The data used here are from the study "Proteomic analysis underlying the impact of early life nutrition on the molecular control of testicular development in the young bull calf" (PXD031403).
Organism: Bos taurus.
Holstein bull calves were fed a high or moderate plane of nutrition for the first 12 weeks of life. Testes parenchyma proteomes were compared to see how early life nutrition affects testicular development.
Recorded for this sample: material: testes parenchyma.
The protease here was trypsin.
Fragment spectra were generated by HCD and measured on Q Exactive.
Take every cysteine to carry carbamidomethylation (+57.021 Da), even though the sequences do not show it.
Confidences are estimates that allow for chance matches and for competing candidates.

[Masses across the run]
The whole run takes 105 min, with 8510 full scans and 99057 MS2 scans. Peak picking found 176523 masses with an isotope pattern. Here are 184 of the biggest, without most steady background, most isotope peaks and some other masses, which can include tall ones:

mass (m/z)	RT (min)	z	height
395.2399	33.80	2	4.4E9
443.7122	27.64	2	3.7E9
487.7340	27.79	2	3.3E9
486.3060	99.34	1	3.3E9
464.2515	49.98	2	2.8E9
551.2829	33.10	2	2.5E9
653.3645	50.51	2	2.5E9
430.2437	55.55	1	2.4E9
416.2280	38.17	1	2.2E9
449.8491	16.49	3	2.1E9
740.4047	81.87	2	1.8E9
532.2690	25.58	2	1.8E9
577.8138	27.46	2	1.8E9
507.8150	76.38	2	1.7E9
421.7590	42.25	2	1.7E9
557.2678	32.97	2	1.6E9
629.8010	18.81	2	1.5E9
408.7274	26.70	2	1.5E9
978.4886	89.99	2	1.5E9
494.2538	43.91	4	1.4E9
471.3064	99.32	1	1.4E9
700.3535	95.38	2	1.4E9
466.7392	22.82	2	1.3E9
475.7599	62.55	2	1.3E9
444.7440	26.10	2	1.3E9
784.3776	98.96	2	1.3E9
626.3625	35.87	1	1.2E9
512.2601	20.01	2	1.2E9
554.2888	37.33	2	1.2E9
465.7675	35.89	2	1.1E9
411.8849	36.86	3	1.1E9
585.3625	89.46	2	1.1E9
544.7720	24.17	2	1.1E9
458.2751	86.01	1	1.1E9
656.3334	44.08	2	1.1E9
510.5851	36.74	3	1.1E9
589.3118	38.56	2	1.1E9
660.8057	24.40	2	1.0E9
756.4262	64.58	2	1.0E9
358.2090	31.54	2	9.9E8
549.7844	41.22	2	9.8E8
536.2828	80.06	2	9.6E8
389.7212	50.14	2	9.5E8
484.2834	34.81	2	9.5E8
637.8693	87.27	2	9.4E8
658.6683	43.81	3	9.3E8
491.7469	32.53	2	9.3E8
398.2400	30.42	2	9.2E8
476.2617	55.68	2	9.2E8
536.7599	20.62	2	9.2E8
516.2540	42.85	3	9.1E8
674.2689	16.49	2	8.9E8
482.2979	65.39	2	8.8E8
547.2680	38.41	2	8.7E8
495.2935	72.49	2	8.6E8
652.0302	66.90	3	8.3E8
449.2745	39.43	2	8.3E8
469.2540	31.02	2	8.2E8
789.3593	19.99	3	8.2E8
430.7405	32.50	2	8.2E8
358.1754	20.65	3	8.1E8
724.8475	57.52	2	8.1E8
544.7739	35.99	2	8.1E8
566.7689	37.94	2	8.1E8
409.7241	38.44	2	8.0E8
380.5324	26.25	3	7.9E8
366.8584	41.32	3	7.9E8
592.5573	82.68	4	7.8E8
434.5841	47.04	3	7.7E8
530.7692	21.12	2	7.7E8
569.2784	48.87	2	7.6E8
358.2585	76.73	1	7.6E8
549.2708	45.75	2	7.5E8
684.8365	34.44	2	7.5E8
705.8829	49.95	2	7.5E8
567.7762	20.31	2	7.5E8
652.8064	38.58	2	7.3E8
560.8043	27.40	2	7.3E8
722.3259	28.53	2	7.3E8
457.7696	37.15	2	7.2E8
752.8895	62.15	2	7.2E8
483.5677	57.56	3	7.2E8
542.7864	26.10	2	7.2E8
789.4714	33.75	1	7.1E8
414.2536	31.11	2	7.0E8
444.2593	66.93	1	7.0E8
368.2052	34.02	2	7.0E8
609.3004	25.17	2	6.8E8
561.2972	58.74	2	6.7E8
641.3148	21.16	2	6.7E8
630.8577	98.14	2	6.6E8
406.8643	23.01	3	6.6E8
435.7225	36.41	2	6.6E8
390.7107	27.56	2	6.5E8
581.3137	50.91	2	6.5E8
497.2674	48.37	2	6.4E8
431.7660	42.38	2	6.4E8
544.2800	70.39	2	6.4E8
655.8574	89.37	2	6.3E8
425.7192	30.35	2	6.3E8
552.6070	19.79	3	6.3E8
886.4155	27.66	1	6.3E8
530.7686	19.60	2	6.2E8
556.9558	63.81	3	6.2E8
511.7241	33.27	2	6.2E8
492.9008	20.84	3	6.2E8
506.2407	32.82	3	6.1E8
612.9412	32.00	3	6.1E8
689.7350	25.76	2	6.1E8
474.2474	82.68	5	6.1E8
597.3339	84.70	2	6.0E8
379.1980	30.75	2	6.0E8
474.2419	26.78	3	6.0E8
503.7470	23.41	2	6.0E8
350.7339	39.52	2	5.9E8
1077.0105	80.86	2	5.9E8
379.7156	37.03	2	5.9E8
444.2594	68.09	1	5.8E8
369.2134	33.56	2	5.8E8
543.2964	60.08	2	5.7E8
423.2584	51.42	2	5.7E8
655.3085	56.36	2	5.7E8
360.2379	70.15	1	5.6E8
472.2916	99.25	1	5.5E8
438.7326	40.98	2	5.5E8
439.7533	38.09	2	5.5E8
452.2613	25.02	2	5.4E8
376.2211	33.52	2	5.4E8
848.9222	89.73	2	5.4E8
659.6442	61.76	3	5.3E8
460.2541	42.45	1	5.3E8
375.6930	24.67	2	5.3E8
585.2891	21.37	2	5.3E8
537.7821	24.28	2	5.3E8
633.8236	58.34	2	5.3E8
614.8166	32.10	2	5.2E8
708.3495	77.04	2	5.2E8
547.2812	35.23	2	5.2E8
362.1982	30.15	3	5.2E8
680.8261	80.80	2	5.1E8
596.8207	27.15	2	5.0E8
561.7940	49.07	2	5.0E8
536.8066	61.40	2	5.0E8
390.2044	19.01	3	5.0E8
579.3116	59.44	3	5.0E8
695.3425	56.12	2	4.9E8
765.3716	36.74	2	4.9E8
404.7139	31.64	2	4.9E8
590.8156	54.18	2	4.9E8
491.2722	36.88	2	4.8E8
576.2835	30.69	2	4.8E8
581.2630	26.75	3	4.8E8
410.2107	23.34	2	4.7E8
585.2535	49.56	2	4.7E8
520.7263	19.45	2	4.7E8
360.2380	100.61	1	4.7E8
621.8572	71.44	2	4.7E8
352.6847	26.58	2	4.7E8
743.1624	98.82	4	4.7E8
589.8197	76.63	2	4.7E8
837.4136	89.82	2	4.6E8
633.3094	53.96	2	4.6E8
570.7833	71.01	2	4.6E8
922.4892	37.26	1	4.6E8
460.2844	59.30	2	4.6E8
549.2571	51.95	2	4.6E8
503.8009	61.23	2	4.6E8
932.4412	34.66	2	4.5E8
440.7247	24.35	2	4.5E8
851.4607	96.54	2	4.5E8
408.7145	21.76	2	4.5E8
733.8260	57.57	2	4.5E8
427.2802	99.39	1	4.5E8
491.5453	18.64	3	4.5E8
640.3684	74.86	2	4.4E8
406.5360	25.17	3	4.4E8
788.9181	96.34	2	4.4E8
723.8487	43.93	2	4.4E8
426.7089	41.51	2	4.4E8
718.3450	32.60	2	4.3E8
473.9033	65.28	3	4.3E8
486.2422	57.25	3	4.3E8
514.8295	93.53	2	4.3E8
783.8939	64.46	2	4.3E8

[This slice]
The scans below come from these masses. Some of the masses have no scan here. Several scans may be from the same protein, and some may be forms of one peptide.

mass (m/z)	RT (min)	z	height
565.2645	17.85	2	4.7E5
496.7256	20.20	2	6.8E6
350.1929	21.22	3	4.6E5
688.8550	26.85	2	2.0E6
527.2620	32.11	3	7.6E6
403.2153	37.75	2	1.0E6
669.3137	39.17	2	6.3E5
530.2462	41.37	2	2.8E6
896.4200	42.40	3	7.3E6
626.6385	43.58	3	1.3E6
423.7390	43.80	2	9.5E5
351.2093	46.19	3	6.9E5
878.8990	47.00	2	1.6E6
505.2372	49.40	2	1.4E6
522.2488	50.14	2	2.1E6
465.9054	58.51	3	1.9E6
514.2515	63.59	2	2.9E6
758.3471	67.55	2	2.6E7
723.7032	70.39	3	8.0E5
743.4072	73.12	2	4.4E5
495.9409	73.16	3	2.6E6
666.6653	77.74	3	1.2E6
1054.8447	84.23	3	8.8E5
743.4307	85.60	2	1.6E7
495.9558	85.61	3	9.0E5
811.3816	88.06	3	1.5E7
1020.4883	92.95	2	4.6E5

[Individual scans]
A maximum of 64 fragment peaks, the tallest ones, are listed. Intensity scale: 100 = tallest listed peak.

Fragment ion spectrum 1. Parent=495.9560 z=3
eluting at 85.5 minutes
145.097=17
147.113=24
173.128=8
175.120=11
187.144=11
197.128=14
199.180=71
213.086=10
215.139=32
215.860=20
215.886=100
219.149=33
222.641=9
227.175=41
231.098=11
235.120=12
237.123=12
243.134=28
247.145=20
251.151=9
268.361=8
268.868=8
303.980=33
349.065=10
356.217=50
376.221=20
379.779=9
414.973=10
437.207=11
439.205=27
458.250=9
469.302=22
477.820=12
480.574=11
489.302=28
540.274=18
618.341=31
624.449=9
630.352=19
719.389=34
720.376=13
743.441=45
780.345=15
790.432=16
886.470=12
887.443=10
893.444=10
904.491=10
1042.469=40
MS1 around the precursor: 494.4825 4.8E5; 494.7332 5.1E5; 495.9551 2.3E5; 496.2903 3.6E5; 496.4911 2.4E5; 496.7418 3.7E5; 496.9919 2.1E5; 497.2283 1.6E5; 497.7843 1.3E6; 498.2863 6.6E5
Best match: IIELLNATELTQK
How sure: high, 99%
Other possibilities: none
Peak annotations:
ion	m/z
y1	147.113
y3	376.221
y4	489.302
y5	618.341
y6	719.389
y7	790.432
y8	904.491
y11++	630.352
b2	227.175
b3	356.217
b4	469.302
y8-H2O	886.470
y8-NH3	887.443
a2	199.180

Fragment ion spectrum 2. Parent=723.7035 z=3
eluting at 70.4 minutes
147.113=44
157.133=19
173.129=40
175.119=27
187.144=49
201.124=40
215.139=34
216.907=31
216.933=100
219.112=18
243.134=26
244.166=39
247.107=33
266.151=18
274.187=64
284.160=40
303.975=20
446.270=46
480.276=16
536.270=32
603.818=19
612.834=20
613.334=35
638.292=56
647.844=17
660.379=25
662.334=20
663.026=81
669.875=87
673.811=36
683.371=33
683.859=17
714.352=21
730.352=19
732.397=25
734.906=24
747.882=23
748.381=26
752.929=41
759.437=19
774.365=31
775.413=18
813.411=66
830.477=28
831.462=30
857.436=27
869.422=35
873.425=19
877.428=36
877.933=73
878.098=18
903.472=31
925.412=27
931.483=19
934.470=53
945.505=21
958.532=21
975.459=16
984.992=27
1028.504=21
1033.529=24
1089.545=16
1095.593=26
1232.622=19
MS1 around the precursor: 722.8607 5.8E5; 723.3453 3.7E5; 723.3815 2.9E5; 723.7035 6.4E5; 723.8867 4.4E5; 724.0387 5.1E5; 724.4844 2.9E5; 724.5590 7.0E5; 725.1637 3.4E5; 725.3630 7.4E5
Best match: LSTLEMEAAQHQAVVDGLTR
How sure: high, 99%
Other possibilities: none
Peak annotations:
ion	m/z
y1	175.119
y4	446.270
y6	660.379
y7	759.437
y8	830.477
y9	958.532
y10	1095.593
y12++	647.844
y13++	683.371
y14++	747.882
y15++	813.411
y16++	877.933
y17++	934.470
y18++	984.992
y19++	1028.504
b2	201.124
y11-NH3++	603.818
y16-NH3++	869.422
b3-H2O	284.160
a2	173.129
y14++ iso1	748.381

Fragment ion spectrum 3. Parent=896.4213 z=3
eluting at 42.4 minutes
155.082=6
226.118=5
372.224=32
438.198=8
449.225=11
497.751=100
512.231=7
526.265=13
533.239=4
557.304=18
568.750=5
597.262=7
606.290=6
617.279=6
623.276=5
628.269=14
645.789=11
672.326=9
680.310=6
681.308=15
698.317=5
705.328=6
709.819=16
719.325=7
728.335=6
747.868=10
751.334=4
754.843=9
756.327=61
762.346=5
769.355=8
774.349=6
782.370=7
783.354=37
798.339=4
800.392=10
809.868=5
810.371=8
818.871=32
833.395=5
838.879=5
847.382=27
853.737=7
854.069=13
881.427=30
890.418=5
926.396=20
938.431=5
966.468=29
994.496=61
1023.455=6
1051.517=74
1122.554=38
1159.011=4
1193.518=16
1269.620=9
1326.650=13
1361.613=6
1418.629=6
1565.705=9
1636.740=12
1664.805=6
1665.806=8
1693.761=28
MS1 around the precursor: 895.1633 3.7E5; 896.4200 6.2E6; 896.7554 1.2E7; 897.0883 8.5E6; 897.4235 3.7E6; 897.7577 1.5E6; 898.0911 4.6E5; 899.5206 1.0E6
Best match: DVMVGLMYPPPSYDAHELWHAMK
How sure: low, 60%
Other possibilities: something else, low, 40%
Peak annotations:
ion	m/z
y5	672.326
y8	1051.517
y8++	526.265
y9	1122.554
b14	1565.705
b15	1636.740
precursor-H2O+++	890.418

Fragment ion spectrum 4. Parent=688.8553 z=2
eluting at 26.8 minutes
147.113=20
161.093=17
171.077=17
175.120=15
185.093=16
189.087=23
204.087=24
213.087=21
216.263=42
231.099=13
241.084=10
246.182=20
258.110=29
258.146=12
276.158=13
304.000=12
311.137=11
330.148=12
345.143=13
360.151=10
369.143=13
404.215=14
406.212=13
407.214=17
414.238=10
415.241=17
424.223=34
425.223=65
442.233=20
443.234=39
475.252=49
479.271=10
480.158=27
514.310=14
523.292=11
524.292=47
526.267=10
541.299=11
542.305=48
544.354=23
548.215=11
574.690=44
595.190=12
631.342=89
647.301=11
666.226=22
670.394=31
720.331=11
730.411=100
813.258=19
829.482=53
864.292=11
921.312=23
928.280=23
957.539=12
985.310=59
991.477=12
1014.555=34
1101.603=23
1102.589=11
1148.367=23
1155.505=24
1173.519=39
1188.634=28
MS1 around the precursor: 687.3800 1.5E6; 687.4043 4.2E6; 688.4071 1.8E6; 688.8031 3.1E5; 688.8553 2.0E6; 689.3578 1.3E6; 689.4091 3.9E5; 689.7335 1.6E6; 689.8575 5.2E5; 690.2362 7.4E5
Best match: STSSGQVVGVAQEK
How sure: high, 99%
Other possibilities: none
Peak annotations:
ion	m/z
y1	147.113
y2	276.158
y3	404.215
y4	475.252
y6	631.342
y7	730.411
y8	829.482
y8++	415.241
y9	957.539
y9++	479.271
y10	1014.555
y11	1101.603
y12	1188.634
b2	189.087
b7	647.301
y2-H2O	258.146
b2-H2O	171.077
b3-H2O	258.110
b4-H2O	345.143
a2	161.093
internal-SSGQ	360.151

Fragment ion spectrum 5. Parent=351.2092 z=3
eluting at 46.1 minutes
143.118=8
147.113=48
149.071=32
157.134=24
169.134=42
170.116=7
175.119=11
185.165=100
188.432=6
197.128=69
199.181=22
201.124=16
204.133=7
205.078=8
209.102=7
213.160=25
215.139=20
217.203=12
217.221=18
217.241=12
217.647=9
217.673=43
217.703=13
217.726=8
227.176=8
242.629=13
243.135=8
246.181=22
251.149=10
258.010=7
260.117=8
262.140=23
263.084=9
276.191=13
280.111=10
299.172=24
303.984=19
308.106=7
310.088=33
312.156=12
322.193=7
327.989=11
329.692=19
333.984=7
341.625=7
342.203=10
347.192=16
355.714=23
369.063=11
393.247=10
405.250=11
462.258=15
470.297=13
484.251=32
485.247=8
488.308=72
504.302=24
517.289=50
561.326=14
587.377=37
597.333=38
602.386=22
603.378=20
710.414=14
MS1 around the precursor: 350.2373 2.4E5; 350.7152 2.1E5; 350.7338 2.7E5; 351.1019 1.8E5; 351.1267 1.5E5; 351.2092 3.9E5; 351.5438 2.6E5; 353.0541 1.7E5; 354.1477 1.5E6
Best match: EIVLLHAEK
How sure: high, 99%
Other possibilities: none
Peak annotations:
ion	m/z
y1	147.113
y3	347.192
y4	484.251
y4++	242.629
y5	597.333
y5++	299.172
y6	710.414
y6++	355.714
y7++	405.250
b2	243.135
b3	342.203
a2	215.139

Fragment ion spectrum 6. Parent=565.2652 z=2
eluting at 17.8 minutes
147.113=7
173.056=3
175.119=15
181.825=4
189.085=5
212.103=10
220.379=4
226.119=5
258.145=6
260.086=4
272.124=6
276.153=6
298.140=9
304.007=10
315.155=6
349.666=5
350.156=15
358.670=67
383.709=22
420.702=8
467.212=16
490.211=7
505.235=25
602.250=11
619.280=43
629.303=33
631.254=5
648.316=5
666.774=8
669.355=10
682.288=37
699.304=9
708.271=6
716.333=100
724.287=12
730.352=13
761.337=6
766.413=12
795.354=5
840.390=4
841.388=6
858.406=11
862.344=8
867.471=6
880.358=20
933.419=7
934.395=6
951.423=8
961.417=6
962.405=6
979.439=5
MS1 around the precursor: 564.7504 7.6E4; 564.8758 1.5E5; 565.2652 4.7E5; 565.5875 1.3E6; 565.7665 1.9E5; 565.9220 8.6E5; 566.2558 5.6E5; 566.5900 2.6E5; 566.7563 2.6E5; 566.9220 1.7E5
Best match: DGVQTPNQDR
How sure: high, 99%
Other possibilities: none
Peak annotations:
ion	m/z
y1	175.119
y5	629.303
y5++	315.155
y6	730.352
y7	858.406
b2	173.056
b3	272.124
b8	840.390
y7-NH3	841.388
y7-H2O++	420.702

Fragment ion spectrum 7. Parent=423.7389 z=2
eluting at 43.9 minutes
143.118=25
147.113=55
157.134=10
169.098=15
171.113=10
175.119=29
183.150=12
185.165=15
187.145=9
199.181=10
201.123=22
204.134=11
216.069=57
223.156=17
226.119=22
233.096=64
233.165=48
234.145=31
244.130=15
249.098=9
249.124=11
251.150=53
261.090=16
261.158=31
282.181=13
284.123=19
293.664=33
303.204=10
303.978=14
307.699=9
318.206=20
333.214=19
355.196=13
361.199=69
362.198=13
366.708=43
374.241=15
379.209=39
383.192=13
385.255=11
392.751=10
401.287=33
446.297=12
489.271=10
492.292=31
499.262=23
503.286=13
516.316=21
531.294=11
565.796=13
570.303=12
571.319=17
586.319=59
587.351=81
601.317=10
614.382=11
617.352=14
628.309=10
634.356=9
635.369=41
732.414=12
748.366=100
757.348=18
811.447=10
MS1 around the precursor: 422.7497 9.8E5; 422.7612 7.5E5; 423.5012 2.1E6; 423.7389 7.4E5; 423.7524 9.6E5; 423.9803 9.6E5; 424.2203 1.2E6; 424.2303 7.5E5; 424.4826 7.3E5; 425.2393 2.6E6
Best match: IFPADVGK
How sure: high, 98%
Other possibilities: none
Peak annotations:
ion	m/z
y1	147.113
y2	204.134
y3	303.204
y5	489.271
y6	586.319
y6++	293.664
b2	261.158
a2	233.165

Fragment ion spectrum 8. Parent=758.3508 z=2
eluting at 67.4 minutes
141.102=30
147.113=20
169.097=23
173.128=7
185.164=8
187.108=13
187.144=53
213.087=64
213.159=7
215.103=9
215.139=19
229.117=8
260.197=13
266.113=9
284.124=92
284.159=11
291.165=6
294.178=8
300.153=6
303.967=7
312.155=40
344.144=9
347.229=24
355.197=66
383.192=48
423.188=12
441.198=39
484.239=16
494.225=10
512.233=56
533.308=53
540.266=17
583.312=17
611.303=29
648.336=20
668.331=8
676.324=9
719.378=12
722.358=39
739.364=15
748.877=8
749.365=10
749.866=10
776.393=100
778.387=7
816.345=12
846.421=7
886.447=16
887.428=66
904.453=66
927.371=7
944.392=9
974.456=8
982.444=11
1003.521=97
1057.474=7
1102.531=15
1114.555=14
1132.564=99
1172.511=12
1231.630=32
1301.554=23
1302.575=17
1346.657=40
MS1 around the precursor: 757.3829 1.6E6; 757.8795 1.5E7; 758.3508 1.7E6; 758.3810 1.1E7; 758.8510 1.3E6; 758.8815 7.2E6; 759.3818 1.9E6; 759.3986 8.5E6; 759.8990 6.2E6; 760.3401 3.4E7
Best match: TLEDLQDEYDFK
How sure: fairly high, 90%
Other possibilities: none
Peak annotations:
ion	m/z
y1	147.113
y2	294.178
y6	816.345
y7	944.392
y8	1057.474
y9	1172.511
y10	1301.554
b2	215.139
y7-NH3	927.371
b4-H2O	441.198
a2	187.144
Probable co-eluting peptide: APDVEVQGADWSLK [z=2] - b2 169.097, y2 260.197, b3 284.124, y3 347.229, b4 383.192, b5 512.233, y4 533.308, b6 611.303, y5 648.336, b7 739.364, y7 776.393, y8 904.453, b10 982.444, y9 1003.521, y10 1132.564, y11 1231.630, y12 1346.657

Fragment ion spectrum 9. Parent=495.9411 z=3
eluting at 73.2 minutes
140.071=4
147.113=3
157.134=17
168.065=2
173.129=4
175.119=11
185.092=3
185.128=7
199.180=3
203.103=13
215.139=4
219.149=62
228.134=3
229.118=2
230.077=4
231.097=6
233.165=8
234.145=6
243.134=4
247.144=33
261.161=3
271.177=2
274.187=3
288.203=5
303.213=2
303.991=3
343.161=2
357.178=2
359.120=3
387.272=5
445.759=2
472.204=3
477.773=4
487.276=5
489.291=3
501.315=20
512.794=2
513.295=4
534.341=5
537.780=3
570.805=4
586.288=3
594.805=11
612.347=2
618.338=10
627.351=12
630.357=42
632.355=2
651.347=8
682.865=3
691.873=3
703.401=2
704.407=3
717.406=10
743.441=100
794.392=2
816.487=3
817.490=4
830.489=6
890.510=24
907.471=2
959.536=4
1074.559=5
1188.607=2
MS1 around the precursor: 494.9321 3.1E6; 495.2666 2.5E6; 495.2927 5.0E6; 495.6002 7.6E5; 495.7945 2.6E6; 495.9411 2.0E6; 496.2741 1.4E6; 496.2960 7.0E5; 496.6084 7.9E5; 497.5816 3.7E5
Best match: ALINDELVEWKR
How sure: high, 99%
Other possibilities: none
Peak annotations:
ion	m/z
y1	175.119
y2	303.213
y3	489.291
y4	618.338
y5	717.406
y6	830.489
y7	959.536
y8	1074.559
y8++	537.780
y9	1188.607
y9++	594.805
y10++	651.347
b2	185.128
y9-NH3++	586.288
a2	157.134
Probable co-eluting peptide: VFLENVIR [z=2] - b2 247.144, y2 288.203, y3 387.272, y4 501.315, y5 630.357, y6 743.441, y7 890.510

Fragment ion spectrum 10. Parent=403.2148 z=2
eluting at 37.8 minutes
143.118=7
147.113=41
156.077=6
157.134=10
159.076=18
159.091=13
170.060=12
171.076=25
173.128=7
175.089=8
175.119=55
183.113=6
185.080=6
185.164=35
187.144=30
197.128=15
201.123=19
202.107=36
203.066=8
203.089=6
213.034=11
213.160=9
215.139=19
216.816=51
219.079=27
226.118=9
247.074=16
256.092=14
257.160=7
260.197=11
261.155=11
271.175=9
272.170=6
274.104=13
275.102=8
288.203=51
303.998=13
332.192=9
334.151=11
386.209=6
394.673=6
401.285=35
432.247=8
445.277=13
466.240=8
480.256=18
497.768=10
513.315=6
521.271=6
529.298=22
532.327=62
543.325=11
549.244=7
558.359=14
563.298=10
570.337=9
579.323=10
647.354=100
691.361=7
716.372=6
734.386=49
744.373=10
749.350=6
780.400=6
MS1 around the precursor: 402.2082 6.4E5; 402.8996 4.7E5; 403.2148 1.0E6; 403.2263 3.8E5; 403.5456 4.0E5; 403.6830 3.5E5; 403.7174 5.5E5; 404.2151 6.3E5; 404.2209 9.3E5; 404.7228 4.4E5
Best match: ASDMLIR
How sure: high, 99%
Other possibilities: none
Peak annotations:
ion	m/z
y1	175.119
y2	288.203
y3	401.285
y4	532.327
y5	647.354
y6	734.386
b2	159.076
b3	274.104
y2-NH3	271.175
y6-H2O	716.372
b3-H2O	256.092

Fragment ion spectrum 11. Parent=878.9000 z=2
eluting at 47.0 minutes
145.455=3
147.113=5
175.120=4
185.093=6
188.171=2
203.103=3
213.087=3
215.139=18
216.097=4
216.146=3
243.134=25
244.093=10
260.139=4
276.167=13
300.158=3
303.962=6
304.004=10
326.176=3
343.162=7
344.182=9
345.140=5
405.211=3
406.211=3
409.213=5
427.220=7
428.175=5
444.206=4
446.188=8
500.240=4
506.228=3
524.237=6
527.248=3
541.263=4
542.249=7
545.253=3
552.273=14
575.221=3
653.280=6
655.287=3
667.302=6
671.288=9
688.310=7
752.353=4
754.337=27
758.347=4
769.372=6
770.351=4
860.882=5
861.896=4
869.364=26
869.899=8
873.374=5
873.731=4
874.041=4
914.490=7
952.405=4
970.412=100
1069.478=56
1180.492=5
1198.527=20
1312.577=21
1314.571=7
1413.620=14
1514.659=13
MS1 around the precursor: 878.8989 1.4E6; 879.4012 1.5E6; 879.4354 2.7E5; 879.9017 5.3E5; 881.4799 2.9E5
Best match: LETTNEVTDSDFETR
How sure: high, 99%
Other possibilities: none
Peak annotations:
ion	m/z
y1	175.120
y2	276.167
y3	405.211
y4	552.273
y5	667.302
y6	754.337
y7	869.364
y8	970.412
y9	1069.478
y10	1198.527
y11	1312.577
y12	1413.620
y13	1514.659
b2	243.134
b3	344.182
b6	688.310
y8-H2O	952.405
y10-H2O	1180.492
b3-H2O	326.176
b4-H2O	427.220
b5-H2O	541.263
b5-NH3	542.249
b6-NH3	671.288
b7-H2O	769.372
b7-NH3	770.351
a2	215.139
precursor-H2O++	869.899
internal-TT-H2O	185.093
internal-TT	203.103
internal-TN	216.097
internal-NE	244.093
internal-NEV	343.162
internal-TNE	345.140
internal-TNEV	444.206
internal-ETTN	446.188

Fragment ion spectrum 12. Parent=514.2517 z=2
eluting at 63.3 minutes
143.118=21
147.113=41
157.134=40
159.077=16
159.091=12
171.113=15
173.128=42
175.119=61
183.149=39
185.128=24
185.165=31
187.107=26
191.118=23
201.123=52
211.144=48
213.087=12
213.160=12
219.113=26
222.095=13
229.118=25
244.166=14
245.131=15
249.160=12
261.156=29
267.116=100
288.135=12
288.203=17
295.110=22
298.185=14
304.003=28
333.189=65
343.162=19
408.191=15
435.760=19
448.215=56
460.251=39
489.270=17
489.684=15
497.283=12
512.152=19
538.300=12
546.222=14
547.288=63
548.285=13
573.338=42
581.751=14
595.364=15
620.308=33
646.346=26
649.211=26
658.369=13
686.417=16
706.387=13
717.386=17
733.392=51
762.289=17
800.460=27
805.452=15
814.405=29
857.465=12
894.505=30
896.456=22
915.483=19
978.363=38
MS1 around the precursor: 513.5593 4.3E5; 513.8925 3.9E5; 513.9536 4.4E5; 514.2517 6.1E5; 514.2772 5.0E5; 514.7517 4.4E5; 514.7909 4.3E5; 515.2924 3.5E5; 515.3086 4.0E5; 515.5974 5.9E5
Best match: MYLMLDNK
How sure: high, 99%
Other possibilities: none
Peak annotations:
ion	m/z
y1	147.113
y2	261.156
y4	489.270
y5	620.308
y6	733.392
y7	896.456
b2	295.110
b3	408.191
a2	267.116
Probable co-eluting peptide: SLVHTVSVAVVDGTR [z=3] - y1 175.119, b2 201.123, y3 333.189, y4 448.215, b5 538.300, y7 717.386, b9 894.505

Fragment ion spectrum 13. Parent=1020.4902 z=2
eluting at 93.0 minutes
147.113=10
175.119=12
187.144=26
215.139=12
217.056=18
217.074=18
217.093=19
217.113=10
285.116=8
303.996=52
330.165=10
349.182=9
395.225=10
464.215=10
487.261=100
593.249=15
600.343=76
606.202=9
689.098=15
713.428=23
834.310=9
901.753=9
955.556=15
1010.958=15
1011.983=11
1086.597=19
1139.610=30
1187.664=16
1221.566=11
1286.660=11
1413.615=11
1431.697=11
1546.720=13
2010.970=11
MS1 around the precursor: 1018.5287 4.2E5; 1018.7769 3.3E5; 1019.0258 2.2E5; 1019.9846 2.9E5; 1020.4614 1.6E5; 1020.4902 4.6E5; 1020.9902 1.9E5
Best match: TLDYDDETMELILPSGAR as its M+1 isotope
How sure: high, 99%
Other possibilities: none
Peak annotations:
ion	m/z
y1	175.119
y5	487.261
y6	600.343
y7	713.428
y9	955.556
y10	1086.597
b2	215.139
b3	330.165
b7-H2O	834.310
a2	187.144

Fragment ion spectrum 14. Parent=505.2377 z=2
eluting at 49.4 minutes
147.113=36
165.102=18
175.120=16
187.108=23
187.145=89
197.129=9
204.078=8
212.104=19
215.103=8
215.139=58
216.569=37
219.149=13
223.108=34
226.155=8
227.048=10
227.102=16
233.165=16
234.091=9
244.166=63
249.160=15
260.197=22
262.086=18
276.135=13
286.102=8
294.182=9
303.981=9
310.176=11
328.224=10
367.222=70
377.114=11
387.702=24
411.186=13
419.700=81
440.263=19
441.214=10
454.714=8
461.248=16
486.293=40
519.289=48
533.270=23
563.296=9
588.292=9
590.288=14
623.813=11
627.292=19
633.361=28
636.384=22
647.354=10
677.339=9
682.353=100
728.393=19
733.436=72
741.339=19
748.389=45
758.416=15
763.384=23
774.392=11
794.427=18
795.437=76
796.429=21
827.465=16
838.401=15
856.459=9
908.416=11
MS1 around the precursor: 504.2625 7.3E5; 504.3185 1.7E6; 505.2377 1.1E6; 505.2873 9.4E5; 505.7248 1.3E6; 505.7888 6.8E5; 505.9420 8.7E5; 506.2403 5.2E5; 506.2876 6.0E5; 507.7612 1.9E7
Best match: TCDFPEIK
How sure: fairly high, 90%
Other possibilities: none
Peak annotations:
ion	m/z
y1	147.113
y2	260.197
y4	486.293
y5	633.361
y6	748.389
y7	908.416
y7++	454.714
b2	262.086
b3	377.114
a2	234.091

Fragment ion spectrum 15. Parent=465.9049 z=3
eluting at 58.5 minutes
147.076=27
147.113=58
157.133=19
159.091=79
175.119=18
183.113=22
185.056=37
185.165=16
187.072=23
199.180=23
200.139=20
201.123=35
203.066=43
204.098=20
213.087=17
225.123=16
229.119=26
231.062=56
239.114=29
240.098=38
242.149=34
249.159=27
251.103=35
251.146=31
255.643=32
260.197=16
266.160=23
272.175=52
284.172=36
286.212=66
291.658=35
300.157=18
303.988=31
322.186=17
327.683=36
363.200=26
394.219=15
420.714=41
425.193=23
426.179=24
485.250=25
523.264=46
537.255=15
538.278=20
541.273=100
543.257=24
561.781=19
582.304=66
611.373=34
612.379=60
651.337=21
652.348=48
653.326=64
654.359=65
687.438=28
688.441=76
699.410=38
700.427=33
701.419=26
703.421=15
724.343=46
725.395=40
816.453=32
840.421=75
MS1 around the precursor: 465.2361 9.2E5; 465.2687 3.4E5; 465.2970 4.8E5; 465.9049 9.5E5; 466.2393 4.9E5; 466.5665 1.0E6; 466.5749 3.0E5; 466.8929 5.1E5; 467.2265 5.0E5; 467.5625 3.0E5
Best match: QQWIDAIEQHK
How sure: high, 99%
Other possibilities: none
Peak annotations:
ion	m/z
y1	147.113
y2	284.172
y4	541.273
y5	654.359
y5++	327.683
y6	725.395
y6++	363.200
y7	840.421
y7++	420.714
y2-H2O	266.160
y3-H2O	394.219
y4-H2O	523.264
y9-NH3++	561.781
b2-H2O	239.114
b2-NH3	240.098
b3-H2O	425.193
b3-NH3	426.179
b4-H2O	538.278
b6-H2O	724.343
internal-IDA	300.157
internal-QWID	543.257
W immonium	159.091

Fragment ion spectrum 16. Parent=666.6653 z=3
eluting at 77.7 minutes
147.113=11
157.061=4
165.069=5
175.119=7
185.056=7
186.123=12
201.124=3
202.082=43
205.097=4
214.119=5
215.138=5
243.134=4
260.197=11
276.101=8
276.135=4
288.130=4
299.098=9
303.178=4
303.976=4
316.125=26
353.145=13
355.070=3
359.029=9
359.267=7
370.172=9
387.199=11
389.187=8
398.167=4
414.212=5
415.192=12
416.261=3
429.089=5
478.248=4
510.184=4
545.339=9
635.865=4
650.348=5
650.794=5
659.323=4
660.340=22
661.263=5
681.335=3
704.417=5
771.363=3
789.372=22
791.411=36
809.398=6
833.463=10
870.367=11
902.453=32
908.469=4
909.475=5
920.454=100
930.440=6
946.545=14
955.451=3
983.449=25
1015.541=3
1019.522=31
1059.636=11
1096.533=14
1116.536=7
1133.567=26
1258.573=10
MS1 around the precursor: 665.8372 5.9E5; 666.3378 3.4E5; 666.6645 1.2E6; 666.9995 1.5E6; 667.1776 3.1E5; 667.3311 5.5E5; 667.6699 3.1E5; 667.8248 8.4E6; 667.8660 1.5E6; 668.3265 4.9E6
Best match: YIHPDDELILEDELQR
How sure: high, 99%
Other possibilities: none
Peak annotations:
ion	m/z
y1	175.119
y2	303.178
y3	416.261
y5	660.340
y6	789.372
y7	902.453
y8	1015.541
b3	414.212
b7	870.367
b8	983.449
b9	1096.533
y6-H2O	771.363
a8	955.451

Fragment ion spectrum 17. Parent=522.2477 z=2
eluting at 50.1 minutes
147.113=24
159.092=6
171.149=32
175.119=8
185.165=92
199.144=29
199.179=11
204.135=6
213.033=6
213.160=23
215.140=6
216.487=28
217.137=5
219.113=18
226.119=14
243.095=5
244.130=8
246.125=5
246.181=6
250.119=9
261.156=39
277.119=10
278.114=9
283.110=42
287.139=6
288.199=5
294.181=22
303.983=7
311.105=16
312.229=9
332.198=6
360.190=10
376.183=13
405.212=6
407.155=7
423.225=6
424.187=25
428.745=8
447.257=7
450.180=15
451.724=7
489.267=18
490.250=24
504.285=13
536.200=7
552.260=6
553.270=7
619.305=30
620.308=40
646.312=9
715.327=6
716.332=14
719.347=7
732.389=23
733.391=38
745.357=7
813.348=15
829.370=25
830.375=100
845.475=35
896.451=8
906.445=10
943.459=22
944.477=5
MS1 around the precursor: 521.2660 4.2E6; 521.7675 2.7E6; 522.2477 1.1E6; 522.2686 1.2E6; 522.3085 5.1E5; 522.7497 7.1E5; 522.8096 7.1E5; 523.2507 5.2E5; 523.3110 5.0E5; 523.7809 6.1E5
Against scan 12, this peptide measures about 15.99 Da heavier. The peaks in common include that scan's y1, y2, y4, y5, y6 and y7. Shifted by that mass: scan 12's b2 to 311.105, b3 to 424.187.
Best match: M(ox)YLMLDNK
How sure: high, 99%
Other possibilities: none
Peak annotations:
ion	m/z
y1	147.113
y2	261.156
y3	376.183
y4	489.267
y5	620.308
y6	733.391
y7	896.451
b2	311.105
b3	424.187
y2-NH3	244.130
b3-CH4SO	360.190
b6-CH4SO	719.347
a2	283.110
precursor-CH4SO++	490.250
Probable co-eluting peptide: VINYEEFK [z=2] - b2 213.160, y2 294.181, y3 423.225, b5 619.305, y5 715.327, y6 829.370

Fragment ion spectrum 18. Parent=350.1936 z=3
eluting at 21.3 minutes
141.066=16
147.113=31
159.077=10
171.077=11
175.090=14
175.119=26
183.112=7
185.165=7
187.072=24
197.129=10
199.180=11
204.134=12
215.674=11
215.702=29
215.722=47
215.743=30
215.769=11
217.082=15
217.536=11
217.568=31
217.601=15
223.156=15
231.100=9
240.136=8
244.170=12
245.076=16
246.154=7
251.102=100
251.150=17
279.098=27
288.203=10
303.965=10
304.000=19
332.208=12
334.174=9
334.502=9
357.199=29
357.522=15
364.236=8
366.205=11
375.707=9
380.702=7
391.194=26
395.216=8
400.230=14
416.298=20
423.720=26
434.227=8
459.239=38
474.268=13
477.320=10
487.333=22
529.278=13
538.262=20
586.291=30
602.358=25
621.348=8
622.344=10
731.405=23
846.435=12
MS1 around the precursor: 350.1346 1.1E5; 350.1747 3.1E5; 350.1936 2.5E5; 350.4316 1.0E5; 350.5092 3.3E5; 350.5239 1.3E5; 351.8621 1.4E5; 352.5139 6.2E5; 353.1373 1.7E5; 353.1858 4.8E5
Best match: no confident match
Several fragments fit a peptide of similar m/z: MADEDALRK [z=3] - y1 147.113, y3 416.298, y4 487.333, y5 602.358, y6 731.405, y7 846.435

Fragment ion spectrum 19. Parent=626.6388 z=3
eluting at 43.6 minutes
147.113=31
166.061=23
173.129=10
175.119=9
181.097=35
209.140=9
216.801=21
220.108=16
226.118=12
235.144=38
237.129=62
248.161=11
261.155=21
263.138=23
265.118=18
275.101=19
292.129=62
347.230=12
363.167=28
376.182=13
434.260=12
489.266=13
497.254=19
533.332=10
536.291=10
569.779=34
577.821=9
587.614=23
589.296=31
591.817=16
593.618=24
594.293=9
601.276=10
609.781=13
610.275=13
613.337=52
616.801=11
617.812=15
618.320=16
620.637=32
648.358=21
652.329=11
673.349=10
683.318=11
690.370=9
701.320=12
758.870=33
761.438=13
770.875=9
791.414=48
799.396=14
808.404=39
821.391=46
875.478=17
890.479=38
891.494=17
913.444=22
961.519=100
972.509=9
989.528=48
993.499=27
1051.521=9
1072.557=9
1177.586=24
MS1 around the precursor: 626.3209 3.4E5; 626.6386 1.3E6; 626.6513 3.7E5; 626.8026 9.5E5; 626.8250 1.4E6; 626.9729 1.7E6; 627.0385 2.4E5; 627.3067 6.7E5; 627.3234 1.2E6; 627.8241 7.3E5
Best match: VHTDFTPSPYDRDSLK
How sure: fairly high, 90%
Other possibilities: none
Peak annotations:
ion	m/z
y1	147.113
y3	347.230
y8	993.499
y8++	497.254
y10	1177.586
y10++	589.296
y13++	770.875
y14++	821.391
y15+++	593.618
b6	701.320
b6-H2O	683.318
a2	209.140
precursor-H2O+++	620.637
Probable co-eluting peptide: NPQNFYLDNK [z=2] - y2 261.155, y3 376.182, y4 489.266, b5 601.276, y5 652.329, y6 799.396, y7 913.444

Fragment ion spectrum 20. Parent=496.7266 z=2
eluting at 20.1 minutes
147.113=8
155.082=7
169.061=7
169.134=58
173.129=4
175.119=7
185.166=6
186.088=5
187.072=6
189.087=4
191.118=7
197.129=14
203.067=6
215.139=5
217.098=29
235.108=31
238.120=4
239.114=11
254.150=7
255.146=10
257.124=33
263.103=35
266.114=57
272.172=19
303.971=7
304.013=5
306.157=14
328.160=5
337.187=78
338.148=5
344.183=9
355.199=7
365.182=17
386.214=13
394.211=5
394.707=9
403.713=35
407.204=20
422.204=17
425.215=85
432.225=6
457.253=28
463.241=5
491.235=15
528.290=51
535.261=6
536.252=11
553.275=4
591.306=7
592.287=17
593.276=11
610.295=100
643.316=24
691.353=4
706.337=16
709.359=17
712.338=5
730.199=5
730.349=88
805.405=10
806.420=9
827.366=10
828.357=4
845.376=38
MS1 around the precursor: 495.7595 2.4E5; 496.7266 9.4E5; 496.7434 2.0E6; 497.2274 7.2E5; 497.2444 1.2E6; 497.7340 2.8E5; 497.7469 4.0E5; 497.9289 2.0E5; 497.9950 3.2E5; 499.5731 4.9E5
Best match: FDSDAANPR
How sure: high, 99%
Other possibilities: none
Peak annotations:
ion	m/z
y1	175.119
y2	272.172
y3	386.214
y4	457.253
y5	528.290
y6	643.316
y7	730.349
y8	845.376
b2	263.103
y2-NH3	255.146
y7-H2O	712.338
y8-H2O	827.366
y8-NH3	828.357
a2	235.108
internal-AAN	257.124

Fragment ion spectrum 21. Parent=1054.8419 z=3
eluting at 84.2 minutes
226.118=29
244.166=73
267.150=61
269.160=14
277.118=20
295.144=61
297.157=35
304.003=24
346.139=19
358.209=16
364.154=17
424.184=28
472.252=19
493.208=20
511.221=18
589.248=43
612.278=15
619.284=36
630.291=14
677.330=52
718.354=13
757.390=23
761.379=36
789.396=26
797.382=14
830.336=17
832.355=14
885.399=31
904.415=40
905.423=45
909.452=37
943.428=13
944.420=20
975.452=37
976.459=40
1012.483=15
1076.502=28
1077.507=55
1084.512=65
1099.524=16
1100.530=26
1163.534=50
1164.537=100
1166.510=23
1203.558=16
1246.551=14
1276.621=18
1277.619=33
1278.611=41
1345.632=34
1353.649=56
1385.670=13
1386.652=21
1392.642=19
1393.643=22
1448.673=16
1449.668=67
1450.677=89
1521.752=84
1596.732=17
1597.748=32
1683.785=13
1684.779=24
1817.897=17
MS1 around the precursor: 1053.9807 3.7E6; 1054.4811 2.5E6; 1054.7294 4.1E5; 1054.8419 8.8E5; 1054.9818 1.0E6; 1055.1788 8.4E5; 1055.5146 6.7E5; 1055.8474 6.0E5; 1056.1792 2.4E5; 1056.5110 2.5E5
Best match: IQDVGLMPMGGM(ox)VPGAAPAPTAPEAAEEDVPK
How sure: medium, 65%
Other possibilities: IQDVGLMPM(ox)GGMVPGAAPAPTAPEAAEEDVPK, very low, 20%
These differ only in where the modification sits.
Peak annotations (best match):
ion	m/z
y2	244.166
y10	1084.512
y13	1353.649
y13++	677.330
y15	1521.752
y15++	761.379
y19	1817.897
y19++	909.452
y25++	1203.558
b7	757.390
b11	1099.524
b12	1246.551
b13	1345.632
internal-PGA	226.118
internal-PGAA	297.157
internal-PMGGM(ox)V	589.248

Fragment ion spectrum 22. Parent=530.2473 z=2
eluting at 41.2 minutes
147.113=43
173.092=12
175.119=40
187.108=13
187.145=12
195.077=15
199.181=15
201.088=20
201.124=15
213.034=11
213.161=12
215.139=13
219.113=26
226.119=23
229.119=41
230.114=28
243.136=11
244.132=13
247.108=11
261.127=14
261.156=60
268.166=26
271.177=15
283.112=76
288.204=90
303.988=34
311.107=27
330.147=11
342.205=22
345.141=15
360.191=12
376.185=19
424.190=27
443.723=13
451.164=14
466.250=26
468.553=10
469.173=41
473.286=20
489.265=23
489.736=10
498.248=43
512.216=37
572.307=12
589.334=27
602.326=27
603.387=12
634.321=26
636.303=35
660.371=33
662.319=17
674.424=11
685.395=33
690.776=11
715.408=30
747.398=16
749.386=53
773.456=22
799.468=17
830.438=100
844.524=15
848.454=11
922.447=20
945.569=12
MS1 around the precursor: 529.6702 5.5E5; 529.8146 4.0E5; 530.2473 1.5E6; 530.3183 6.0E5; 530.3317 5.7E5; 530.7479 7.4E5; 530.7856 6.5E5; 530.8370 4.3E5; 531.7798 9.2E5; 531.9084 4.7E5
Relative to scan 17, the neutral mass is about 16.00 Da heavier. The peaks in common include scan 17's b2, b3, y1, y2, y3 and y4. Moved by the same mass: scan 17's y5 to 636.303, y6 to 749.386.
Best match: M(ox)YLM(ox)LDNK
How sure: high, 99%
Other possibilities: none
Peak annotations:
ion	m/z
y1	147.113
y2	261.156
y3	376.185
y4	489.265
y5	636.303
y6	749.386
b2	311.107
b3	424.190
y2-NH3	244.132
y5-CH4SO	572.307
y7-CH4SO	848.454
b2-CH4SO	247.108
b3-CH4SO	360.191
a2	283.112
precursor-CH4SO++	498.248
Probable co-eluting peptide: TQDLENALR [z=2] - y1 175.119, b2 230.114, y2 288.204, b3 345.141, y4 473.286, y5 602.326, y6 715.408, y7 830.438

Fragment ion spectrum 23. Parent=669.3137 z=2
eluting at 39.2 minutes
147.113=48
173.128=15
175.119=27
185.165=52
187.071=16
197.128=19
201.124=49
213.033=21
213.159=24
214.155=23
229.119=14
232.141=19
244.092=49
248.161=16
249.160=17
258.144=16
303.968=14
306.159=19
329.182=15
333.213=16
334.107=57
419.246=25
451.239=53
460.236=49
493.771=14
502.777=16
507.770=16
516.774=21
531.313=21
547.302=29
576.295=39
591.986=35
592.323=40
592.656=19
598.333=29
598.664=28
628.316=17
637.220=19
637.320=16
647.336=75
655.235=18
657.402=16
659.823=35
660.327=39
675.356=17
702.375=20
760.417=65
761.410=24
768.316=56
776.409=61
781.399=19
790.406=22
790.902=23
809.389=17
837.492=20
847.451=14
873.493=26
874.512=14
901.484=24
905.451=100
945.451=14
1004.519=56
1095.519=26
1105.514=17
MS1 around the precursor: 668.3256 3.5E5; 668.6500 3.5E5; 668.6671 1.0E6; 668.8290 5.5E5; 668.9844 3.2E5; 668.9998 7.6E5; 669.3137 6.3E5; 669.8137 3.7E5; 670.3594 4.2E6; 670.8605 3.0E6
Best match: ADM(ox)VETQQLMR
How sure: high, 99%
Other possibilities: none
Peak annotations:
ion	m/z
y1	175.119
y2	306.159
y3	419.246
y4	547.302
y5	675.356
y6	776.409
y7	905.451
y8	1004.519
b2	187.071
b3	334.107

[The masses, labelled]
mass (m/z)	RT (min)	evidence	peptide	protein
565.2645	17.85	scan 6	DGVQTPNQDR	TRIM56
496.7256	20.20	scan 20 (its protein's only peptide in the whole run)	FDSDAANPR	MHC class I heavy chain (O46738) (rests on one peptide)
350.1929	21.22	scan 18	no label	-
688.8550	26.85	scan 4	STSSGQVVGVAQEK	PPP1R21
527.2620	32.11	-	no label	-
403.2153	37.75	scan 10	ASDMLIR	RBM25
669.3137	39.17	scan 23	ADM(ox)VETQQLMR	EHD2
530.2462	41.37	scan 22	M(ox)YLM(ox)LDNK	STAT1
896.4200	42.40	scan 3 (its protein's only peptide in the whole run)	DVMVGLMYPPPSYDAHELWHAMK (uncertain)	ANXA10, if the peptide is right (rests on one peptide)
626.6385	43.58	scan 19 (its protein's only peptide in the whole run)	VHTDFTPSPYDRDSLK	SASH3 (rests on one peptide)
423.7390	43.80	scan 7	IFPADVGK	Sushi domain-containing protein (A0A3Q1LSC6)
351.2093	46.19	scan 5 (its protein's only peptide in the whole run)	EIVLLHAEK	ARMH4 (rests on one peptide)
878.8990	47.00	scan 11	LETTNEVTDSDFETR	MRCL
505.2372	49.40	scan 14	TCDFPEIK	Sushi domain-containing protein (A0A3Q1LSC6)
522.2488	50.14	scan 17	M(ox)YLMLDNK	STAT1
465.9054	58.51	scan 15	QQWIDAIEQHK	CERT1
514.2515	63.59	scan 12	MYLMLDNK	STAT1
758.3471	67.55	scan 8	TLEDLQDEYDFK	STAT1
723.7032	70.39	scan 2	LSTLEMEAAQHQAVVDGLTR	PPP1R21
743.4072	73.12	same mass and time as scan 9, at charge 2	ALINDELVEWKR	STAT1
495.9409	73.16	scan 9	ALINDELVEWKR	STAT1
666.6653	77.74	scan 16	YIHPDDELILEDELQR	POLD2
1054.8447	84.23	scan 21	IQDVGLMPMGGM(ox)VPGAAPAPTAPEAAEEDVPK (site uncertain)	MRPL12
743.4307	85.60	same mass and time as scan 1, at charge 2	IIELLNATELTQK	STAT1
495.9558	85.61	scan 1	IIELLNATELTQK	STAT1
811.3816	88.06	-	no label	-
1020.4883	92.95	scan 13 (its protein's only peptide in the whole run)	TLDYDDETMELILPSGAR as its M+1 isotope	ZNF622 (rests on one peptide)

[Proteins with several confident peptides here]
- Scans 1, 8, 9, 12, 17 and 22: 4 peptides of Signal transducer and activator of transcription (STAT1, A0A3Q1ME65). These scans cover residues 230-241, 270-277 and 285-309 of its 817 residues.
- Scans 2 and 4: 2 peptides of Protein phosphatase 1 regulatory subunit 21 (PPP1R21, A5D7H6). These scans cover residues 144-163 and 606-619 of its 780 residues.
- Scans 7 and 14: 2 peptides of Sushi domain-containing protein (LOC519737, A0A3Q1LSC6). These scans cover residues 31-38 and 51-58 of its 278 residues.